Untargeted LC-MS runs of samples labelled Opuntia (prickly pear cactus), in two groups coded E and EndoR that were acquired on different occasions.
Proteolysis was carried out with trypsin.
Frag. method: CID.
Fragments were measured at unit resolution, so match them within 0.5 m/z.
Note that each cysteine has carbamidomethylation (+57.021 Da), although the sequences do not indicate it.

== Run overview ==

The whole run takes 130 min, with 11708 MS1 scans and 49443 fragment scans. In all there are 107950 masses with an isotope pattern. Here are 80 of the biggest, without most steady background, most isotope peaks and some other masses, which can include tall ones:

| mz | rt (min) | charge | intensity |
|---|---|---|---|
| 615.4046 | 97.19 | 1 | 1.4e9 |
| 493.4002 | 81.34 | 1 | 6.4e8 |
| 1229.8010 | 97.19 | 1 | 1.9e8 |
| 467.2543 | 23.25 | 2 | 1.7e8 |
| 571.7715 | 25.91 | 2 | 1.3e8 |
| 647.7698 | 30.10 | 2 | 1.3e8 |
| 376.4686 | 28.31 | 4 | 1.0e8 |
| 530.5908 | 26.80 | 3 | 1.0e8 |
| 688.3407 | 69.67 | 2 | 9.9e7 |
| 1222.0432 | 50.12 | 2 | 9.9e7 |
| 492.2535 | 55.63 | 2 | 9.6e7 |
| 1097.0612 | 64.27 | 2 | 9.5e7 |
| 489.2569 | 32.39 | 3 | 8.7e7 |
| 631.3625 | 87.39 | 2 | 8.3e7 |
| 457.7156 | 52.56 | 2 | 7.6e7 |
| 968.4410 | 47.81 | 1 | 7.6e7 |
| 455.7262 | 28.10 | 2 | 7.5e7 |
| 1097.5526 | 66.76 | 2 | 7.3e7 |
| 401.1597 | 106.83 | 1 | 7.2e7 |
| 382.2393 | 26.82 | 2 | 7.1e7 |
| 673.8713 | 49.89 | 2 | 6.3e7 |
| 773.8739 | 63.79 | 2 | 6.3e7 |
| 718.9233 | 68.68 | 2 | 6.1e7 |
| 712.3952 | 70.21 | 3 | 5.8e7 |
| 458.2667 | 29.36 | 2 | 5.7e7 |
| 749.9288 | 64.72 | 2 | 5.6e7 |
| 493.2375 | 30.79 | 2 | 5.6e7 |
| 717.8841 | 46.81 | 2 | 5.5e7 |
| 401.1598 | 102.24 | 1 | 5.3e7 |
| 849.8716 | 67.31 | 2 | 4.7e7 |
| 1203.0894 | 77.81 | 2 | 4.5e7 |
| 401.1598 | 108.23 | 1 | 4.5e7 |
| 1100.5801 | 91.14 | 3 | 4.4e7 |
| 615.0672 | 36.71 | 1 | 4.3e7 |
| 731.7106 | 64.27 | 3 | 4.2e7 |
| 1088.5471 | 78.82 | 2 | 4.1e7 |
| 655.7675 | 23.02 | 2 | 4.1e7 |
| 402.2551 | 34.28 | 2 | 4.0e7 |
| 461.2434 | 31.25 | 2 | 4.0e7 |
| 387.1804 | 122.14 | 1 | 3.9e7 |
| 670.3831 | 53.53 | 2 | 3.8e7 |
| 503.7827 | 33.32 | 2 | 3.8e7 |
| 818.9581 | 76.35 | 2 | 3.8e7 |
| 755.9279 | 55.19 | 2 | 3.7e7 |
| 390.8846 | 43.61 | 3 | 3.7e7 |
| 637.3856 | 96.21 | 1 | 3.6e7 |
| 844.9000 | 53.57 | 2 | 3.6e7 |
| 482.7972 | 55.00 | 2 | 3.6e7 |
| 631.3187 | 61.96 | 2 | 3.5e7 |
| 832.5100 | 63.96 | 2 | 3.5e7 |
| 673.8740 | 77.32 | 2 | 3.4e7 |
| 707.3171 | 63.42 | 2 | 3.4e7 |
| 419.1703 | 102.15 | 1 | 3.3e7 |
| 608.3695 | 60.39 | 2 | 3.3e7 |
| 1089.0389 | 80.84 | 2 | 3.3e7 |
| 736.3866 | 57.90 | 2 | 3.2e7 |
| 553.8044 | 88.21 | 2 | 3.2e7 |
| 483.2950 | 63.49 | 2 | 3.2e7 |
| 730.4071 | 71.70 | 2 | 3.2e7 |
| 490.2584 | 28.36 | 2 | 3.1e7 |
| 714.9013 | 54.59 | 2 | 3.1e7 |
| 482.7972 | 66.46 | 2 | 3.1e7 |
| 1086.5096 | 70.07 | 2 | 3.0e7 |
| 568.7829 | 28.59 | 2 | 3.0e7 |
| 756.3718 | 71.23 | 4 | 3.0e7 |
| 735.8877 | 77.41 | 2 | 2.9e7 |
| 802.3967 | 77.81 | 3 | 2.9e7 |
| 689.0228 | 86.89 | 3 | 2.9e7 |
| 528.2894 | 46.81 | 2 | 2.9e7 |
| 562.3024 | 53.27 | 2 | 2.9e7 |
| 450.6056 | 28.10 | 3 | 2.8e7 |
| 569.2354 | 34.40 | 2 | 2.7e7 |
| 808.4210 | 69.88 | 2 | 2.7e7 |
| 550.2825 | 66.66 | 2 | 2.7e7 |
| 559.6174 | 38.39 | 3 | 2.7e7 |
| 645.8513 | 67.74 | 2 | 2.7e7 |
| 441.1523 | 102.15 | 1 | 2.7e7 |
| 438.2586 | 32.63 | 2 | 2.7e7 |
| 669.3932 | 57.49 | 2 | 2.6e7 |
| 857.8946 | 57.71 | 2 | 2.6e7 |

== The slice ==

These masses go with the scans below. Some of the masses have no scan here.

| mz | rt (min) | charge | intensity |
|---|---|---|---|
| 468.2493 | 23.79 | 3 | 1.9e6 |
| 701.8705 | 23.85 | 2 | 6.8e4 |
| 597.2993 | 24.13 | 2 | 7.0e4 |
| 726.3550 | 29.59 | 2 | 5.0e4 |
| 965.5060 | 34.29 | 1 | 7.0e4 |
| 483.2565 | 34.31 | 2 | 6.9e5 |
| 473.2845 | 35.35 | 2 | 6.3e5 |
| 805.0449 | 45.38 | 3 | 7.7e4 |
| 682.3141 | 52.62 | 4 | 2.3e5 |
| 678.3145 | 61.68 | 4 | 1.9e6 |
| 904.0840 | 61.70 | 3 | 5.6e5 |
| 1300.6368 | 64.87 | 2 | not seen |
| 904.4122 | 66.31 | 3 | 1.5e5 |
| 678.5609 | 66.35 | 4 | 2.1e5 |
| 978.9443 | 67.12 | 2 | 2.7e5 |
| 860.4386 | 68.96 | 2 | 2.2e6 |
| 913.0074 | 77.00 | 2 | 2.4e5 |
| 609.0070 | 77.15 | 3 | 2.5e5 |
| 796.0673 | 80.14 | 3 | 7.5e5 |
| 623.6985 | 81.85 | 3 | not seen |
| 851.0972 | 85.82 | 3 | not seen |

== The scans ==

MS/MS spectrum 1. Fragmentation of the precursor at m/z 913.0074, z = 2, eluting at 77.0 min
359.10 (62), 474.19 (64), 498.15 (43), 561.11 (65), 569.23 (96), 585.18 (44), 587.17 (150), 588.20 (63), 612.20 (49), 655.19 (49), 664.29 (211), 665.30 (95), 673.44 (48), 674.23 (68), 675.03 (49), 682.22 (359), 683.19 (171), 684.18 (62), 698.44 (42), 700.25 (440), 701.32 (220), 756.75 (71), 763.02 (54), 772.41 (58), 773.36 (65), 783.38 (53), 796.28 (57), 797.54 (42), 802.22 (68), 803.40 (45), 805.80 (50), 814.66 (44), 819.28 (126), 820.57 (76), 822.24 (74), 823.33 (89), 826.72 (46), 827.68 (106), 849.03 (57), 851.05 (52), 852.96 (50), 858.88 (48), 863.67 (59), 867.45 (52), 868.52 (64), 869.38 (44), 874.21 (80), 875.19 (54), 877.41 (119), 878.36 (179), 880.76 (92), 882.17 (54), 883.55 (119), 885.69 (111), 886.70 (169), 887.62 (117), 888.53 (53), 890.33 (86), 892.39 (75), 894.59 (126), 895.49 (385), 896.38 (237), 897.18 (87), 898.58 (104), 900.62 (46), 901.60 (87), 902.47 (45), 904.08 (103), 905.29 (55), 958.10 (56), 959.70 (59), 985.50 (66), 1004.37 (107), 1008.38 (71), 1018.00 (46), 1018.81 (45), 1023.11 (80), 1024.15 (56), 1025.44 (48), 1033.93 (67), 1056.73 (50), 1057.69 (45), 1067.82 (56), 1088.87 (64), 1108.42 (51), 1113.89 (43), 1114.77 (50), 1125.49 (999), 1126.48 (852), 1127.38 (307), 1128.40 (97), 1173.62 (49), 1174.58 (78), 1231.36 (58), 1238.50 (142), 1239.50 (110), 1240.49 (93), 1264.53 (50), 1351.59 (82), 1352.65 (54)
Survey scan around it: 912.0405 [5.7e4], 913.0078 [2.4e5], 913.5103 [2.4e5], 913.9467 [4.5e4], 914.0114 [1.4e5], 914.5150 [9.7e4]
Interpretation: ATTEALLPLLQLSDSPR
Posterior probability: 99%
Other contenders: none
Assigned peaks:
359.10	y3
561.11	y5
674.23	y6
802.22	y7
1125.49	y10
1238.50	y11
877.41	y16++
587.17	b6
700.25	b7
1264.53	b12
569.23	b6-H2O
682.22	b7-H2O
892.39	b9-H2O
1351.59	y12 or b13
904.08	prec-H2O++
588.20	b6 isotope
683.19	b7-H2O isotope
701.32	b7 isotope
803.40	y7 isotope
1126.48	y10 isotope
1239.50	y11 isotope

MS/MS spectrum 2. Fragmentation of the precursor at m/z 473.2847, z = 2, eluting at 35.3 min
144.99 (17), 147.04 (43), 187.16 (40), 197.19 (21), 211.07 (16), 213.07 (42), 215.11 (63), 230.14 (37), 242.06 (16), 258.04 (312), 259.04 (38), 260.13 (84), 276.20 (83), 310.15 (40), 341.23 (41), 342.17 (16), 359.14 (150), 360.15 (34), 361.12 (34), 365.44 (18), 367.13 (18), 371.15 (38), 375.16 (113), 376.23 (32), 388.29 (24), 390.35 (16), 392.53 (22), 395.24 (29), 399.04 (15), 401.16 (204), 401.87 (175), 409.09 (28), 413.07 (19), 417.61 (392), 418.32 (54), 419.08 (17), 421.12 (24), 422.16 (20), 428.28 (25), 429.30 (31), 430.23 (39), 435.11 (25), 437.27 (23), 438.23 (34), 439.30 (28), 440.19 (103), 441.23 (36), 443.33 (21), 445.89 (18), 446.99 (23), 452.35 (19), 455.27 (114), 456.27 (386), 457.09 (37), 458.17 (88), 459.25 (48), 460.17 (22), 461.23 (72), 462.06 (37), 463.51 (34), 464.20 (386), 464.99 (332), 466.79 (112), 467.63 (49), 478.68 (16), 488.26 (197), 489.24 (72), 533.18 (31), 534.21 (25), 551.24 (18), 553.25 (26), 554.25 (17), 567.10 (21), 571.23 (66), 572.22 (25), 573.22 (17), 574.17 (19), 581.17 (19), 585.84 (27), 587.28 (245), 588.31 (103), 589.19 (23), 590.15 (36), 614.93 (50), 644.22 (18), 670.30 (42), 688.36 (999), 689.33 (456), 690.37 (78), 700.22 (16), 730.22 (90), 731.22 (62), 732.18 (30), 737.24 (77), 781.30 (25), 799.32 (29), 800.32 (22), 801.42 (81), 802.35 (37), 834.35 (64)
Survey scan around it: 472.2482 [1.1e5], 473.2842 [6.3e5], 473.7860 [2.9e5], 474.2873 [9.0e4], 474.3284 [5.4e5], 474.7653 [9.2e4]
Interpretation: SGITVIVEK
Posterior probability: 99%
Other contenders: none
Assigned peaks:
147.04	y1
276.20	y2
375.16	y3
488.26	y4
587.28	y5
688.36	y6
801.42	y7
401.16	y7++
258.04	b3
359.14	b4
458.17	b5
571.23	b6
799.32	b8
440.19	b5-H2O
553.25	b6-H2O
781.30	b8-H2O
230.14	a3
464.20	prec-H2O++
360.15	b4 isotope
376.23	y3 isotope
441.23	b5-H2O isotope
489.24	y4 isotope
572.22	b6 isotope
588.31	y5 isotope
689.33	y6 isotope
802.35	y7 isotope

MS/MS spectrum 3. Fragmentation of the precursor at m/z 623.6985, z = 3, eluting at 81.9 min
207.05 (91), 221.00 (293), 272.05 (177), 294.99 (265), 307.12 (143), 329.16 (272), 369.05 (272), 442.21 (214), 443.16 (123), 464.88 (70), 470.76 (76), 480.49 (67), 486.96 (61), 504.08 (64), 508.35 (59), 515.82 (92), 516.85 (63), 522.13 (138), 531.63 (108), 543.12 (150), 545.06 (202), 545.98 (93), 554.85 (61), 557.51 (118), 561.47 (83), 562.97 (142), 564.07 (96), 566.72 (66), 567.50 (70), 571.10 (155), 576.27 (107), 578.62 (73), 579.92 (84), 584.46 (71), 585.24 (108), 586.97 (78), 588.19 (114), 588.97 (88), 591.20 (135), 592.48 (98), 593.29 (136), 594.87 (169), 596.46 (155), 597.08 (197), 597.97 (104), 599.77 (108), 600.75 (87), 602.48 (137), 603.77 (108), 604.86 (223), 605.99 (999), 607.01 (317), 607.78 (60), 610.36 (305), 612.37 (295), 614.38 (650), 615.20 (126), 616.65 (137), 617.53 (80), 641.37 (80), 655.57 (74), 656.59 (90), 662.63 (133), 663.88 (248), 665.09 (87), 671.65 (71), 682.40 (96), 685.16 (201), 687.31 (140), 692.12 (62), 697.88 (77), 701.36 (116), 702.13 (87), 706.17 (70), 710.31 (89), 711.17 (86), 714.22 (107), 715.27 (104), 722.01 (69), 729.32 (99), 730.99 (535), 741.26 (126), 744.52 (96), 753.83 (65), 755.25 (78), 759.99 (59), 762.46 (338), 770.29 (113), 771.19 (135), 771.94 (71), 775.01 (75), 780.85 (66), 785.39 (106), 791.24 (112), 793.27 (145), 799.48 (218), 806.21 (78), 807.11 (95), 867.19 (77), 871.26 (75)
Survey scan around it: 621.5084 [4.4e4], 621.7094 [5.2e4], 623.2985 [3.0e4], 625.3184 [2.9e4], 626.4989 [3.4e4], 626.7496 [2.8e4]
Interpretation: AGKDVVSSLVSGLLTIGPR
Posterior probability: 60%
Other contenders: none
Assigned peaks:
272.05	y2
329.16	y3
442.21	y4
543.12	y5
807.11	y16++
522.13	b11++
663.88	b14++
771.19	b16++
799.48	b17++

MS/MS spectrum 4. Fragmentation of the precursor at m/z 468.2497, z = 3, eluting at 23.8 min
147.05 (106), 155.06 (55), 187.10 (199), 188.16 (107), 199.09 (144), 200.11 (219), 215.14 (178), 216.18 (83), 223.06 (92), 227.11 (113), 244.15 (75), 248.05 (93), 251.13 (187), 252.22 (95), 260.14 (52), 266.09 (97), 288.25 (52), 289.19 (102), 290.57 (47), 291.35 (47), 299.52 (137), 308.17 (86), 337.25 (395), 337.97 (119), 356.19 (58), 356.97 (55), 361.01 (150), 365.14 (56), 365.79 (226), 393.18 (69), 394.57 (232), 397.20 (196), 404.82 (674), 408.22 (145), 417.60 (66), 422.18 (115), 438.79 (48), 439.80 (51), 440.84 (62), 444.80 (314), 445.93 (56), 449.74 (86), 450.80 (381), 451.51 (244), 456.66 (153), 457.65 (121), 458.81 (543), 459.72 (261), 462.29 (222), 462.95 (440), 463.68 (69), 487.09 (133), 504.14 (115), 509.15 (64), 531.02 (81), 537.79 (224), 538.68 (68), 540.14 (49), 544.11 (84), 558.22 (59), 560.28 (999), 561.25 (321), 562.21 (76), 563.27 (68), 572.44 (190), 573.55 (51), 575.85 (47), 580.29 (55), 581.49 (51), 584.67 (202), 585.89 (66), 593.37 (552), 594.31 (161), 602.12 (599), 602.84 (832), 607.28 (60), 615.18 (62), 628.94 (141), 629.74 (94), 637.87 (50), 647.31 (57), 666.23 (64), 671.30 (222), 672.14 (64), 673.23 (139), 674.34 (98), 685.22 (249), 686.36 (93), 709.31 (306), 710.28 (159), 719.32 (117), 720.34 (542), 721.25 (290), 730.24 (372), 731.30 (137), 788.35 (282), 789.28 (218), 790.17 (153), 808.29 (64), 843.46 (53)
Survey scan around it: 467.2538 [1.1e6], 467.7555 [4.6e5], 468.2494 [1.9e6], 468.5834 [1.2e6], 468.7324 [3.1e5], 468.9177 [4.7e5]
Interpretation: AKESAQDIYHIK
Posterior probability: 99%
Other contenders: none
Assigned peaks:
147.05	y1
260.14	y2
397.20	y3
560.28	y4
673.23	y5
337.25	y5++
788.35	y6
458.81	y7++
537.79	y9++
602.12	y10++
444.80	y11+++
200.11	b2
487.09	b5
615.18	b6
308.17	b6++
730.24	b7
365.79	b7++
843.46	b8
422.18	b8++
572.44	b10++
628.94	b11++
561.25	y4 isotope
731.30	b7 isotope

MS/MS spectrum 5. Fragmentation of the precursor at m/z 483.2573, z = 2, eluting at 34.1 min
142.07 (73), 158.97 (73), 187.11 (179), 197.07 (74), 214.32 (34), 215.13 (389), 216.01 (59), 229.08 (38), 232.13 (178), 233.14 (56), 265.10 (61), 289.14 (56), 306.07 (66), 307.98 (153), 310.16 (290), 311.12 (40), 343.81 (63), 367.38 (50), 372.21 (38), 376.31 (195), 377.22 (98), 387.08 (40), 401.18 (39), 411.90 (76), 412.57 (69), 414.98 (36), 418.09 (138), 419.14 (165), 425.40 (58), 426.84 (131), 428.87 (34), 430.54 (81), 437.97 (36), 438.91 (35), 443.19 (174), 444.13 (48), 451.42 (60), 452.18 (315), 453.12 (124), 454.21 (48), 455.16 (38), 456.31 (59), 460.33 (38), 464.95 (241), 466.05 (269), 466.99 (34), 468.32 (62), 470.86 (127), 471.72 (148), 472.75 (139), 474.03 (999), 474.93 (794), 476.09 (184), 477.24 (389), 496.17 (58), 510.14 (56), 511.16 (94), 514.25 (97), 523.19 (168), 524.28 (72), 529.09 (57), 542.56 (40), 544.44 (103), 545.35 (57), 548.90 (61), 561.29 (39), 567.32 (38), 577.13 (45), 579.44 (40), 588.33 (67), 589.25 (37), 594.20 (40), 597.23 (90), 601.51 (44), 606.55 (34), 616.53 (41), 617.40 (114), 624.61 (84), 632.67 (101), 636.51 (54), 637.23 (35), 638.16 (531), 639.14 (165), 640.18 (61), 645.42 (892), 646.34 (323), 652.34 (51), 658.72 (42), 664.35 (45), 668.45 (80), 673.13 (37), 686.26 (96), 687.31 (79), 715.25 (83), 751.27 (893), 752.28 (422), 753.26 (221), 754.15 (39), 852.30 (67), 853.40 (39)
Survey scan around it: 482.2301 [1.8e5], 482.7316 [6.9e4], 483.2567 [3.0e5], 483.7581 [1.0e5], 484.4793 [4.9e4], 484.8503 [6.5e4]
Interpretation: LTLDAYNR
Posterior probability: 99%
Other contenders: none
Assigned peaks:
289.14	y2
452.18	y3
523.19	y4
638.16	y5
751.27	y6
376.31	y6++
852.30	y7
426.84	y7++
215.13	b2
443.19	b4
514.25	b5
197.07	b2-H2O
310.16	b3-H2O
496.17	b5-H2O
187.11	a2
474.03	prec-H2O++
444.13	b4 isotope
453.12	y3 isotope
524.28	y4 isotope
639.14	y5 isotope
752.28	y6 isotope
853.40	y7 isotope

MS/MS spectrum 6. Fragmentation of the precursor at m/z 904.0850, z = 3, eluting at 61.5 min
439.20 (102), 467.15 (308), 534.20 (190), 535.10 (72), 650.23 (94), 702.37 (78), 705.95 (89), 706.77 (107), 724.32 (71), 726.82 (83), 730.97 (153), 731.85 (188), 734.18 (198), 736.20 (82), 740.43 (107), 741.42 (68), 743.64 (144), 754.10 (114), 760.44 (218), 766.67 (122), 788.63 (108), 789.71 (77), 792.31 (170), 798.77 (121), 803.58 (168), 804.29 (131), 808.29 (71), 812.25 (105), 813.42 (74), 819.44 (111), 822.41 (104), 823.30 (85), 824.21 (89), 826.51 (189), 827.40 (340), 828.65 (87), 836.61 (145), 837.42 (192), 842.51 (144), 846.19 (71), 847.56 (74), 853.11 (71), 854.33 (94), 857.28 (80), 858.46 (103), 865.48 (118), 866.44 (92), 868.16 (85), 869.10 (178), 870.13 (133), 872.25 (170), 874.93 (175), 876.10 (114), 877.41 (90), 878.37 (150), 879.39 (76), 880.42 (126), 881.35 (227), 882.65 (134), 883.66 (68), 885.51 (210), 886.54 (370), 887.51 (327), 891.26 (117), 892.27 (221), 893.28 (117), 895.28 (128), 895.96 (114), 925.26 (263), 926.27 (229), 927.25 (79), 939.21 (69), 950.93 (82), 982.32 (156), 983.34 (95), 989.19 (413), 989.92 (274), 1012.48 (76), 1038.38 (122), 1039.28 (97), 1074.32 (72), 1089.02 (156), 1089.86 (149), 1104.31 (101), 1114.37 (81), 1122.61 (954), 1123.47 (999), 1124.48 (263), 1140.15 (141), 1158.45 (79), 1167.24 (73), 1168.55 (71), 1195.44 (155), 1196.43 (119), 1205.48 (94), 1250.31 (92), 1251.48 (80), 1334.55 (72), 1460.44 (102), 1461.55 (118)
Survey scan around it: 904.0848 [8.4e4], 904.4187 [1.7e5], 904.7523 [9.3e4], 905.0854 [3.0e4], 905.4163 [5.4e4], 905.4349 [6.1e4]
Interpretation: ANSGHPGLPMGCAPMGHILYDEVMR
Posterior probability: 90%
Other contenders: none
Assigned peaks:
534.20	y4
812.25	y6
925.26	y7
1038.38	y8
766.67	y13++
874.93	y15++
989.19	y17++
1074.32	y19++
1122.61	y20++
467.15	b5
734.18	b8
1250.31	b13
1089.02	b21++
1158.45	y9-NH3
730.97	y12++ or b15-H2O++
1460.44	y12 or b15-H2O
535.10	y4 isotope
1039.28	y8 isotope
1251.48	b13 isotope

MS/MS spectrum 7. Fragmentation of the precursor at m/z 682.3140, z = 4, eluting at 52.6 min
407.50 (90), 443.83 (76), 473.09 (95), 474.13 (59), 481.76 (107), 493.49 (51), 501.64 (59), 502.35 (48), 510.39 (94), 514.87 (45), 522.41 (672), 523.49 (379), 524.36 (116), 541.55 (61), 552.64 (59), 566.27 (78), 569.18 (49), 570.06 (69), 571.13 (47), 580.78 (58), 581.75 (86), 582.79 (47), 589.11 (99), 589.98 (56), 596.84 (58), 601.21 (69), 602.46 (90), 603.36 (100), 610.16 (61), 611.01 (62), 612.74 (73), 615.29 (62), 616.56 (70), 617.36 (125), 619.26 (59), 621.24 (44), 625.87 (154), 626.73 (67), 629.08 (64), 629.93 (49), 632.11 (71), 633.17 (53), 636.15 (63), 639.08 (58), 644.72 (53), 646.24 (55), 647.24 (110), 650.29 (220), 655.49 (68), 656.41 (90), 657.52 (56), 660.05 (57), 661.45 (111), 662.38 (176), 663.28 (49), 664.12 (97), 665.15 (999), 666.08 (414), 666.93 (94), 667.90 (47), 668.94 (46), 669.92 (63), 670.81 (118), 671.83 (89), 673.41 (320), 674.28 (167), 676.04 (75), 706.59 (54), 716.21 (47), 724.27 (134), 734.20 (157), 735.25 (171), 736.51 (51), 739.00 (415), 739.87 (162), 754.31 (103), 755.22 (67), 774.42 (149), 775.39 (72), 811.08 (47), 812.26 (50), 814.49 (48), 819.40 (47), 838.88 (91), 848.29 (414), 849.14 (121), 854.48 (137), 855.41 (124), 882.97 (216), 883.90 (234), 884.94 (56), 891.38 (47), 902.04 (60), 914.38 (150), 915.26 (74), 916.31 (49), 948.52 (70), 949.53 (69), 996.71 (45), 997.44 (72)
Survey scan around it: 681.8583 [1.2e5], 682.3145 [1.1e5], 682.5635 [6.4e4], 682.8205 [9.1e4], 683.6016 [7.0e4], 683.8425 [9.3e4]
Against scan 6, this peptide measures about 15.99 Da heavier. Shared peaks include scan 6's b8. Moved by the same mass, divided by the ion's charge: scan 6's y13++ to 774.42, y15++ to 882.97.
Interpretation: ANSGHPGLPMGCAPMGHILYDEVM[Oxidation]R
Posterior probability: 90%
Other contenders: ANSGHPGLPMGCAPM[Oxidation]GHILYDEVMR (5%)
The site of the modification is ambiguous.
Assigned peaks for the leading candidate:
665.15	y5
739.00	y12++
774.42	y13++
854.48	y14++
882.97	y15++
589.11	y15+++
754.31	y20+++
621.24	b7
734.20	b8
481.76	b10++
510.39	b11++
625.87	b13++
647.24	y5-H2O
603.36	b7-H2O
666.08	y5 isotope

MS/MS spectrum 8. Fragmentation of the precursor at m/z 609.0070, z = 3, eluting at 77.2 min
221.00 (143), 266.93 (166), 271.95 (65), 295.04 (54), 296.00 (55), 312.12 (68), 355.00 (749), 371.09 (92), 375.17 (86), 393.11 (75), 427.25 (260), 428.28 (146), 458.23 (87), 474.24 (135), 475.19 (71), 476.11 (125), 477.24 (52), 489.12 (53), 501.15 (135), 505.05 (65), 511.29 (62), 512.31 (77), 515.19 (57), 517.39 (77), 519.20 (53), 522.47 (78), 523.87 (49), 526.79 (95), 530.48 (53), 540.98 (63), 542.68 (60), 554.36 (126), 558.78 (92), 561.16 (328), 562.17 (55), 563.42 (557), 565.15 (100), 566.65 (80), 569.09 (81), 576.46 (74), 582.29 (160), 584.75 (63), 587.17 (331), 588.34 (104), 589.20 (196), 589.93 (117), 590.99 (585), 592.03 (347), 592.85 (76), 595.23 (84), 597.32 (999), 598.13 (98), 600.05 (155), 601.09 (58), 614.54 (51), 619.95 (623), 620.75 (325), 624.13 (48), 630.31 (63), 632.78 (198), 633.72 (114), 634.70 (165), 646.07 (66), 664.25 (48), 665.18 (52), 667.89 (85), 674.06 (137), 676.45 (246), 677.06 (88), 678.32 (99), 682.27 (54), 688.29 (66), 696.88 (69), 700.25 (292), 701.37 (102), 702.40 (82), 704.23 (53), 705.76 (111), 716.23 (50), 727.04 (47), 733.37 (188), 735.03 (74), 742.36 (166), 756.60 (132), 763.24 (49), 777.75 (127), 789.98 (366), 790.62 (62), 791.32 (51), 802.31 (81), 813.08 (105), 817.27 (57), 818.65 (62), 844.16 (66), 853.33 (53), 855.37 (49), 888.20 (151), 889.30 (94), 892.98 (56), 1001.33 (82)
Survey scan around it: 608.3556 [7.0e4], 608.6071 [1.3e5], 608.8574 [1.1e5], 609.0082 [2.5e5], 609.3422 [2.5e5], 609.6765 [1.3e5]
The same neutral mass as scan 1, at another charge and at about the same time. Shared peaks include scan 1's b6, b7, y5, y6 and y7.
Interpretation: ATTEALLPLLQLSDSPR
Posterior probability: 99%
Other contenders: none
Assigned peaks:
561.16	y5
674.06	y6
802.31	y7
458.23	y8++
563.42	y10++
619.95	y11++
587.17	b6
700.25	b7
632.78	b12++
569.09	b6-H2O
682.27	b7-H2O
474.24	y4 or b5
676.45	y12++ or b13++
562.17	y5 isotope
588.34	b6 isotope
701.37	b7 isotope

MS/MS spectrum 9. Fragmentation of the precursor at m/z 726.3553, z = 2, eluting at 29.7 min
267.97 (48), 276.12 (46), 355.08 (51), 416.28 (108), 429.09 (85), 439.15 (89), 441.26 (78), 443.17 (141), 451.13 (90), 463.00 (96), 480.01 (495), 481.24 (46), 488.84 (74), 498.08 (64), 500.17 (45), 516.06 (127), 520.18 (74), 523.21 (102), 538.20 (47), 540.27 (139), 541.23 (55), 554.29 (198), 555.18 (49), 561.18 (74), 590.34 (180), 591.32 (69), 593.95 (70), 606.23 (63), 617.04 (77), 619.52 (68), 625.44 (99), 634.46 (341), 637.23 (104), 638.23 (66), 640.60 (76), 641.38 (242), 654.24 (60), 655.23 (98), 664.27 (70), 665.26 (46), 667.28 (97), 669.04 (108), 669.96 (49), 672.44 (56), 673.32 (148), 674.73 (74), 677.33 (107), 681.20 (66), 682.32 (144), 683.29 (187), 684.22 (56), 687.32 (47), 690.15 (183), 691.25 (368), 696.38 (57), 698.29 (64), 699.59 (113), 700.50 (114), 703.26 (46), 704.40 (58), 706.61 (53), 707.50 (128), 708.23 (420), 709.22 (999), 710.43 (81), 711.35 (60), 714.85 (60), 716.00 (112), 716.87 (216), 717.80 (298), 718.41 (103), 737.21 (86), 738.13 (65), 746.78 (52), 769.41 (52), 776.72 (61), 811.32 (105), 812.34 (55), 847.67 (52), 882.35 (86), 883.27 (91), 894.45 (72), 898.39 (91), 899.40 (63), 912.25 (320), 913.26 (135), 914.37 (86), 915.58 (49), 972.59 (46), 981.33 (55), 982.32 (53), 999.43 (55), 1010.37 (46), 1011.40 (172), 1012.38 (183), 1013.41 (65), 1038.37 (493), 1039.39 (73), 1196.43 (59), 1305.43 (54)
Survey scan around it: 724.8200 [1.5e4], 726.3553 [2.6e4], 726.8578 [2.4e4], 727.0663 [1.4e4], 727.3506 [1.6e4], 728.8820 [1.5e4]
Interpretation: ALAGQVTQEN[Deamidated]YEK
Posterior probability: 95%
Other contenders: none
Assigned peaks:
276.12	y2
439.15	y3
554.29	y4
683.29	y5
811.32	y6
912.25	y7
1011.40	y8
1196.43	y10
634.46	y11++
691.25	y12++
441.26	b5
540.27	b6
641.38	b7
769.41	b8
898.39	b9
894.45	y7-H2O
625.44	y11-H2O++
523.21	b6-NH3
541.23	b6 isotope
555.18	y4 isotope
684.22	y5 isotope
812.34	y6 isotope
899.40	b9 isotope
913.26	y7 isotope

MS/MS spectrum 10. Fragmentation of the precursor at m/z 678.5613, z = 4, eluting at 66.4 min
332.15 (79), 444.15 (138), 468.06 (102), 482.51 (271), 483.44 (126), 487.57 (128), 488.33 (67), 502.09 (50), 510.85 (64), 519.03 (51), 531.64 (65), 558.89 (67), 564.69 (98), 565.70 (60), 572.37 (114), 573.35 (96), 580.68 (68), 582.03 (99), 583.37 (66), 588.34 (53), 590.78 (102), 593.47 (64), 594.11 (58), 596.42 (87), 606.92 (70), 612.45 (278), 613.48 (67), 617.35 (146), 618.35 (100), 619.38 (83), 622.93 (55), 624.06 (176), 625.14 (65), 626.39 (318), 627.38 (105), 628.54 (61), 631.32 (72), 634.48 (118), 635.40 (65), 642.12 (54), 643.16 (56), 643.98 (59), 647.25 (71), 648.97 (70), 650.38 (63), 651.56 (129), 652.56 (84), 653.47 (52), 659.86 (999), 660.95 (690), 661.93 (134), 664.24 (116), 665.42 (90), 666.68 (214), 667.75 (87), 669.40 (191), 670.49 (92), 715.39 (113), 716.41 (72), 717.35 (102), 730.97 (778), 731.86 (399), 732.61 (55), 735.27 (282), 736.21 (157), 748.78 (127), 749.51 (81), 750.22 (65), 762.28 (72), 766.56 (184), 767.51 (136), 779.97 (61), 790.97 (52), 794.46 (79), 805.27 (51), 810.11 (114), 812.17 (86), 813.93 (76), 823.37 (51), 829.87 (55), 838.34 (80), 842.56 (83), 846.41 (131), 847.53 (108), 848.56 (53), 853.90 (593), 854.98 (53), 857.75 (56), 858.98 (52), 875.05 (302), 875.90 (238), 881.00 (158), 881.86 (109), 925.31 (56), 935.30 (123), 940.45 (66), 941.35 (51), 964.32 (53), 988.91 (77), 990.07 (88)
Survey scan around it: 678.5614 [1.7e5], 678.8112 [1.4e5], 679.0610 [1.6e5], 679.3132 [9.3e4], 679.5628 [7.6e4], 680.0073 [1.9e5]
Compared with scan 6, this peptide measures about 0.98 Da heavier. The peaks in common include scan 6's y6, y7, y13++ and y15++.
Interpretation: AN[Deamidated]SGHPGLPMGCAPMGHILYDEVMR
Posterior probability: 90%
Other contenders: none
Assigned peaks:
812.17	y6
925.31	y7
730.97	y12++
766.56	y13++
875.05	y15++
940.45	y16++
659.86	y17+++
468.06	b5
735.27	b8
482.51	b10++
590.78	b12++
626.39	b13++
631.32	y5-H2O
717.35	b8-H2O
736.21	b8 isotope

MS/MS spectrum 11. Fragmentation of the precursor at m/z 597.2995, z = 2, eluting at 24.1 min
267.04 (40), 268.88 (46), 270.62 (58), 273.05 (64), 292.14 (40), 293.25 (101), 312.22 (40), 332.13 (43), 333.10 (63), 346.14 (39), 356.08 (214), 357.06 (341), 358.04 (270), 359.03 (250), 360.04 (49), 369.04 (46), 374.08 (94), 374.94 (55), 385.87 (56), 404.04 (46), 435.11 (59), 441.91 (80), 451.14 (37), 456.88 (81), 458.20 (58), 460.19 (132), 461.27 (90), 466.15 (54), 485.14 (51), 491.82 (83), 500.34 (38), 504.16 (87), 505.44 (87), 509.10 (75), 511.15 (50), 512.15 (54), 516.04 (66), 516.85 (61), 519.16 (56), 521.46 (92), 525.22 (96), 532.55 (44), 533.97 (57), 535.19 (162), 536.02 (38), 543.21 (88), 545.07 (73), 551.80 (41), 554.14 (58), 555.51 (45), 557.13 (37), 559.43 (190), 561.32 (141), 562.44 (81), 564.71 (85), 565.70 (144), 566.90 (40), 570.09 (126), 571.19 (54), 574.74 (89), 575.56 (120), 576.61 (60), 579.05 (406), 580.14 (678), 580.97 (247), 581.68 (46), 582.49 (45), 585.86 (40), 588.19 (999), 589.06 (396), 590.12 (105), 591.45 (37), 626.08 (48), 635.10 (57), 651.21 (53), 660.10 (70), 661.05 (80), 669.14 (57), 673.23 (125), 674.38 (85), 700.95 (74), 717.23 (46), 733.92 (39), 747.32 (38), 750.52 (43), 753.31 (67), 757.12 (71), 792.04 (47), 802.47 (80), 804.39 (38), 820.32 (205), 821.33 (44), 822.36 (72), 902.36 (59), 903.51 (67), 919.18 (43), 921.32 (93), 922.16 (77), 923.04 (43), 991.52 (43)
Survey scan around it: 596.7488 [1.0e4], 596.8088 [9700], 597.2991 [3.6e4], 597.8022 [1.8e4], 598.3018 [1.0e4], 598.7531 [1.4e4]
Interpretation: GSGATFNVQQGK
Posterior probability: 99%
Other contenders: none
Assigned peaks:
332.13	y3
460.19	y4
559.43	y5
673.23	y6
820.32	y7
921.32	y8
525.22	y10++
273.05	b4
374.08	b5
635.10	b7
356.08	b5-H2O
717.23	b8-NH3
346.14	a5
588.19	prec-H2O++
821.33	y7 isotope

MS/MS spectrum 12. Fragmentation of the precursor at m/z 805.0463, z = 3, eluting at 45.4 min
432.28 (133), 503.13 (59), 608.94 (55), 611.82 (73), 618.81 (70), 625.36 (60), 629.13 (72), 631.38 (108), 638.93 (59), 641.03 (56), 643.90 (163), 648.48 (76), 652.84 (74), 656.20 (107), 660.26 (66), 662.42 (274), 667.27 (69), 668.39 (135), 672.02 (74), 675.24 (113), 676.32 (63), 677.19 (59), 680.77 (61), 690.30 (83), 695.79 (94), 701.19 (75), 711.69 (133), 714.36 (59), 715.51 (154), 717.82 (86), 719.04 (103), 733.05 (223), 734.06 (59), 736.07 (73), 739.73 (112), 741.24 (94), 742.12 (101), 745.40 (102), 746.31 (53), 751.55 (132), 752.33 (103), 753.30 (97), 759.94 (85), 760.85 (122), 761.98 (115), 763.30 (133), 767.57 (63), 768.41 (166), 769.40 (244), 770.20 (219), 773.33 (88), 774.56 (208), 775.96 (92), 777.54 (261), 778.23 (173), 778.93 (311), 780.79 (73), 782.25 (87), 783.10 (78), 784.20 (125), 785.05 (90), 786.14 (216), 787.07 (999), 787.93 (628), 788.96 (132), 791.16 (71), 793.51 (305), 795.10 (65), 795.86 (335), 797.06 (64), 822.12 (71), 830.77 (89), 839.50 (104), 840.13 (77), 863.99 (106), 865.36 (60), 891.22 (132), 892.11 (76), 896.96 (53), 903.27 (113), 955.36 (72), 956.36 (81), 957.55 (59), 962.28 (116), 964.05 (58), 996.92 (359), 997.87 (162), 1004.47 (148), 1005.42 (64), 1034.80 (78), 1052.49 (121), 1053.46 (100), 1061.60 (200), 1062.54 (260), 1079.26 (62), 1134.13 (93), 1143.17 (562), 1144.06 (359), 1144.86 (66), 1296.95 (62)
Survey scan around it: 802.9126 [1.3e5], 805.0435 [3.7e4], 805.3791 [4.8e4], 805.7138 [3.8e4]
Interpretation: KYEAEDQDVSMLLSEQDREK
Posterior probability: 99%
Other contenders: none
Assigned peaks:
432.28	y3
675.24	y5
891.22	y7
1004.47	y8
668.39	y11++
717.82	y12++
839.50	y14++
896.96	y15++
996.92	y17++
1061.60	y18++
1143.17	y19++
962.28	b8-NH3
1134.13	b19++ or y19-H2O++
676.32	y5 isotope
892.11	y7 isotope
1005.42	y8 isotope

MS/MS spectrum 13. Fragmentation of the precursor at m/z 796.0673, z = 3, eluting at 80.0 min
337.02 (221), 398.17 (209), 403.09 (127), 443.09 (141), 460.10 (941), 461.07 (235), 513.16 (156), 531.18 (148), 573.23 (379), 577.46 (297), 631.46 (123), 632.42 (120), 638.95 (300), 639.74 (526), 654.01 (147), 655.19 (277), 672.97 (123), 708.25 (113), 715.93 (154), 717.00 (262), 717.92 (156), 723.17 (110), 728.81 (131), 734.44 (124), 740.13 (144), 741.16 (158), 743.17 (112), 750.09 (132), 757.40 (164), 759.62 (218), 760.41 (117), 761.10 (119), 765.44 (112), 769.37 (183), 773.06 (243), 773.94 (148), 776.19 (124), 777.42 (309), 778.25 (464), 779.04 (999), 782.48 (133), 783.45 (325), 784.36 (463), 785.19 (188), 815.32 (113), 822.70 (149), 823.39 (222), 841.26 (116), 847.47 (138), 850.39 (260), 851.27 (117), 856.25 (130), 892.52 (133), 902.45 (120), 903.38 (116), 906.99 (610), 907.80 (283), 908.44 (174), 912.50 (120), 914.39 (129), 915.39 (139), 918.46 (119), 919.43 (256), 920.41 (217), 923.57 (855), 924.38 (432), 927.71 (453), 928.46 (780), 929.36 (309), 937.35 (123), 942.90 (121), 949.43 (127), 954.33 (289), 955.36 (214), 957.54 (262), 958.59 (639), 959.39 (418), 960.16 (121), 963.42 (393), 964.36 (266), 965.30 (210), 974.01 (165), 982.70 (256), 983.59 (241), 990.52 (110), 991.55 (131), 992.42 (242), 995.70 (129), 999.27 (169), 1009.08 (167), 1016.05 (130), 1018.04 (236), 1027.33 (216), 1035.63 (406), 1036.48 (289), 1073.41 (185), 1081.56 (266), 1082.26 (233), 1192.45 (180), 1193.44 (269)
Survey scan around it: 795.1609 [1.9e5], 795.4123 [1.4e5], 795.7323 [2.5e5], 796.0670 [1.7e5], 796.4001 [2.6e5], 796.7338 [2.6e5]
Interpretation: DTVSQPINVTCEVQQLLGNNR with an M+1 precursor
Posterior probability: 90%
Other contenders: none
Assigned peaks:
460.10	y4
573.23	y5
928.46	y16++
1035.63	y18++
531.18	b5
741.16	b7
954.33	b9
672.97	b12++
850.39	b15++
906.99	b16++
963.42	b17++
513.16	b5-H2O
777.42	b14-H2O++
403.09	y3 or b4
461.07	y4 isotope
955.36	b9 isotope

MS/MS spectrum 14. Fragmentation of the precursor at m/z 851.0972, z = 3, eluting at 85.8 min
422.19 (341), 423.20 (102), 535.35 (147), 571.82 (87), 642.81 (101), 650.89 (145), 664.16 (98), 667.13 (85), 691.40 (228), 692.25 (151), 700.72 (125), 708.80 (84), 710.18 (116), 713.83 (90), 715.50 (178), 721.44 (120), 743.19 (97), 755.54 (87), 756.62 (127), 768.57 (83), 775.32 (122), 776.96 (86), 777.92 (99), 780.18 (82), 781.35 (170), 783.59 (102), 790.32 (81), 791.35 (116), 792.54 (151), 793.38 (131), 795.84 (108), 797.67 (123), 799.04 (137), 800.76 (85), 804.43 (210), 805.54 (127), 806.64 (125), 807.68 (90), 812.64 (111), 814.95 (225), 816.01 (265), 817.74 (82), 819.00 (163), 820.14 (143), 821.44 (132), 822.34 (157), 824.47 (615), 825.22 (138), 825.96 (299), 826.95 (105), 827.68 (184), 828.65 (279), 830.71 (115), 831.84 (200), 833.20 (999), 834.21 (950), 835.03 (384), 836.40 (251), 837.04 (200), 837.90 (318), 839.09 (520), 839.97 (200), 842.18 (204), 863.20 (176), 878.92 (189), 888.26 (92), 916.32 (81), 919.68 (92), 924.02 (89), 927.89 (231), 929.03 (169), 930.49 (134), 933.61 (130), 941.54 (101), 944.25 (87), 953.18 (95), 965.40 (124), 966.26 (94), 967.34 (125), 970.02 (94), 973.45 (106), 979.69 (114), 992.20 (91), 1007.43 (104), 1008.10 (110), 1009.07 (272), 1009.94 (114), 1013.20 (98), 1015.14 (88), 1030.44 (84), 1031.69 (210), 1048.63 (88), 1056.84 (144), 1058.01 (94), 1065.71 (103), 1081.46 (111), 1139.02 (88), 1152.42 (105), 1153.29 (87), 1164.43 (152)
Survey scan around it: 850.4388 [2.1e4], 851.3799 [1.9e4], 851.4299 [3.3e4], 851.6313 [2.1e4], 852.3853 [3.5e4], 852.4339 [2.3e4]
Interpretation: QMVQEGALTALASVADSSQELFQK
Posterior probability: 90%
Other contenders: none
Assigned peaks:
422.19	y3
535.35	y4
792.54	y6
1081.46	y9
1152.42	y10
797.67	y15++
650.89	b13++
837.04	b17++
1009.07	b20++
1065.71	b21++
1139.02	b22++
839.09	y16-H2O++
423.20	y3 isotope
1153.29	y10 isotope

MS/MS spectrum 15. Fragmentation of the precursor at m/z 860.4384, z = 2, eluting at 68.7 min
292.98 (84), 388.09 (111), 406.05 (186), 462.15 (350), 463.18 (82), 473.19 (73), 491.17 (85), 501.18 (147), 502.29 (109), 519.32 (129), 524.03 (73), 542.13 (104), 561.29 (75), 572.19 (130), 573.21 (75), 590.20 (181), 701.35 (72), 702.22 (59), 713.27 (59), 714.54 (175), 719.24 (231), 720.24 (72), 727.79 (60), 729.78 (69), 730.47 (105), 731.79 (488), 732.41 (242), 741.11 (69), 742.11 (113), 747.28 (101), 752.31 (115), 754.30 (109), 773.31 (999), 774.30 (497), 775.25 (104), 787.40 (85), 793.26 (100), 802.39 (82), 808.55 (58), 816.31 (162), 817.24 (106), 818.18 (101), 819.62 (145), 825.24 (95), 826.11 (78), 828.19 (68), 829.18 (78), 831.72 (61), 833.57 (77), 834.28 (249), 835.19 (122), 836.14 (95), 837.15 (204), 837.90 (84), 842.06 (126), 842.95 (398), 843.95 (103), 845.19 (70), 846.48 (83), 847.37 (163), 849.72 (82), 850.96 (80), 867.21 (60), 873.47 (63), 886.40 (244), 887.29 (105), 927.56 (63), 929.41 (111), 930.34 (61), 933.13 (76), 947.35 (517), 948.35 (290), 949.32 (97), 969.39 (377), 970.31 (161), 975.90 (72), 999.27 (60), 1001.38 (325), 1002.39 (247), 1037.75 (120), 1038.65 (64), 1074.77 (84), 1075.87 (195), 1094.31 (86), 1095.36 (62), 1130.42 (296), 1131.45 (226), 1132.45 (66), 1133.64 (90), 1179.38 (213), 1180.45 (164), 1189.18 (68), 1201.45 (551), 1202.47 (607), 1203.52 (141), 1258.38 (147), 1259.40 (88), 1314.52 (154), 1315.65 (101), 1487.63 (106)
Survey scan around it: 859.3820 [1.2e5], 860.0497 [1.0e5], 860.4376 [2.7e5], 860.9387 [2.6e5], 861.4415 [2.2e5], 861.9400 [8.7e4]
Interpretation: EYLIAEDLPDVDISK
Posterior probability: 99%
Other contenders: none
Assigned peaks:
462.15	y4
561.29	y5
773.31	y7
886.40	y8
1001.38	y9
1130.42	y10
1201.45	y11
1314.52	y12
714.54	y13++
292.98	b2
406.05	b3
590.20	b5
719.24	b6
834.28	b7
947.35	b8
1258.38	b11
388.09	b3-H2O
501.18	b4-H2O
572.19	b5-H2O
701.35	b6-H2O
816.31	b7-H2O
929.41	b8-H2O
491.17	a4
463.18	y4 isotope
720.24	b6 isotope
774.30	y7 isotope
817.24	b7-H2O isotope
835.19	b7 isotope
887.29	y8 isotope
930.34	b8-H2O isotope
948.35	b8 isotope
1002.39	y9 isotope
1131.45	y10 isotope
1259.40	b11 isotope
1315.65	y12 isotope

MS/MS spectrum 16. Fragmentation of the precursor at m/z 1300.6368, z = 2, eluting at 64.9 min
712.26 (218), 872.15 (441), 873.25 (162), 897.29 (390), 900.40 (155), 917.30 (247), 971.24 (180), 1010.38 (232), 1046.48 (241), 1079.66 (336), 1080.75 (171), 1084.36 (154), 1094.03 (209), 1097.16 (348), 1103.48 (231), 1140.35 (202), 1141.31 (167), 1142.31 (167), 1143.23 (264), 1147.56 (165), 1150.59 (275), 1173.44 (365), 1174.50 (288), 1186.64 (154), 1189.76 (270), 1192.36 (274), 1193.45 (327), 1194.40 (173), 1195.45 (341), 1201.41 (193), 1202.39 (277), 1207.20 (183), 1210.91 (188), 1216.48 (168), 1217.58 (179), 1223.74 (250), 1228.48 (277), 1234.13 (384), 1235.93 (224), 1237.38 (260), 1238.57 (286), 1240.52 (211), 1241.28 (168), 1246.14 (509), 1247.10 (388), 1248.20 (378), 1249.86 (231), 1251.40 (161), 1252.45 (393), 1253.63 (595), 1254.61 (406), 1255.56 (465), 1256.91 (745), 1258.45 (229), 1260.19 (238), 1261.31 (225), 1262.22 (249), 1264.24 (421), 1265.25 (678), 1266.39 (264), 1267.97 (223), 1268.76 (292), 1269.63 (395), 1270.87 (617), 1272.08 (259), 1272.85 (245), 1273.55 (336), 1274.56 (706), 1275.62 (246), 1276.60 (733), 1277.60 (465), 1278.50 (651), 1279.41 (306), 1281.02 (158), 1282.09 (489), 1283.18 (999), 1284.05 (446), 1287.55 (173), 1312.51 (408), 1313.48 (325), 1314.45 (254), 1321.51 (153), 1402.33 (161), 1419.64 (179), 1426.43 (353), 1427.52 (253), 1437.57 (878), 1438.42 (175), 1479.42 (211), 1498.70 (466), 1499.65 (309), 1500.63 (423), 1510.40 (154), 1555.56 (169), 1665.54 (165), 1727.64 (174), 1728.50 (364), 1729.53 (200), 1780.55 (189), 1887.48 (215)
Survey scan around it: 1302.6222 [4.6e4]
Interpretation: TLQALQYVQENPDEVCPAGWKPG
Posterior probability: 90%
Other contenders: none
Assigned peaks:
712.26	y7
872.15	y8
971.24	y9
1312.51	y12
1426.43	y13
1555.56	y14
1094.03	y19++
1193.45	y21++
917.30	b8
1500.63	b13
900.40	b8-NH3
873.25	y8 isotope
1313.48	y12 isotope
1427.52	y13 isotope

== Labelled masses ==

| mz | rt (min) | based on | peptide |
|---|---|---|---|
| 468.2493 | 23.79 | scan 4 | AKESAQDIYHIK |
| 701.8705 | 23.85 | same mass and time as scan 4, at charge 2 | AKESAQDIYHIK |
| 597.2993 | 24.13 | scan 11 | GSGATFNVQQGK |
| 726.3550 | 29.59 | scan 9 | ALAGQVTQEN[Deamidated]YEK |
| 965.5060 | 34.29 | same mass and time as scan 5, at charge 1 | LTLDAYNR |
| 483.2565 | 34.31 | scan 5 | LTLDAYNR |
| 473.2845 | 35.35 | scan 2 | SGITVIVEK |
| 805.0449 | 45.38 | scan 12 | KYEAEDQDVSMLLSEQDREK |
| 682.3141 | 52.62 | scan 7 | ANSGHPGLPMGCAPMGHILYDEVM[Oxidation]R (site uncertain) |
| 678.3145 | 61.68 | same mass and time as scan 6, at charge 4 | ANSGHPGLPMGCAPMGHILYDEVMR |
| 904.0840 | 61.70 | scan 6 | ANSGHPGLPMGCAPMGHILYDEVMR |
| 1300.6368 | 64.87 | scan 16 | TLQALQYVQENPDEVCPAGWKPG |
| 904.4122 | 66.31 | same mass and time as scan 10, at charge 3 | AN[Deamidated]SGHPGLPMGCAPMGHILYDEVMR |
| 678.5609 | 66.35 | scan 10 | AN[Deamidated]SGHPGLPMGCAPMGHILYDEVMR |
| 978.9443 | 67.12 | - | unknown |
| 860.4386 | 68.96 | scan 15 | EYLIAEDLPDVDISK |
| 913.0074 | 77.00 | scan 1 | ATTEALLPLLQLSDSPR |
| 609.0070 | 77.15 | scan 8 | ATTEALLPLLQLSDSPR |
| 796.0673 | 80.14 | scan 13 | DTVSQPINVTCEVQQLLGNNR with an M+1 precursor |
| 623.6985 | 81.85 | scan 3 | AGKDVVSSLVSGLLTIGPR (uncertain) |
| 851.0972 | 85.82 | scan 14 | QMVQEGALTALASVADSSQELFQK |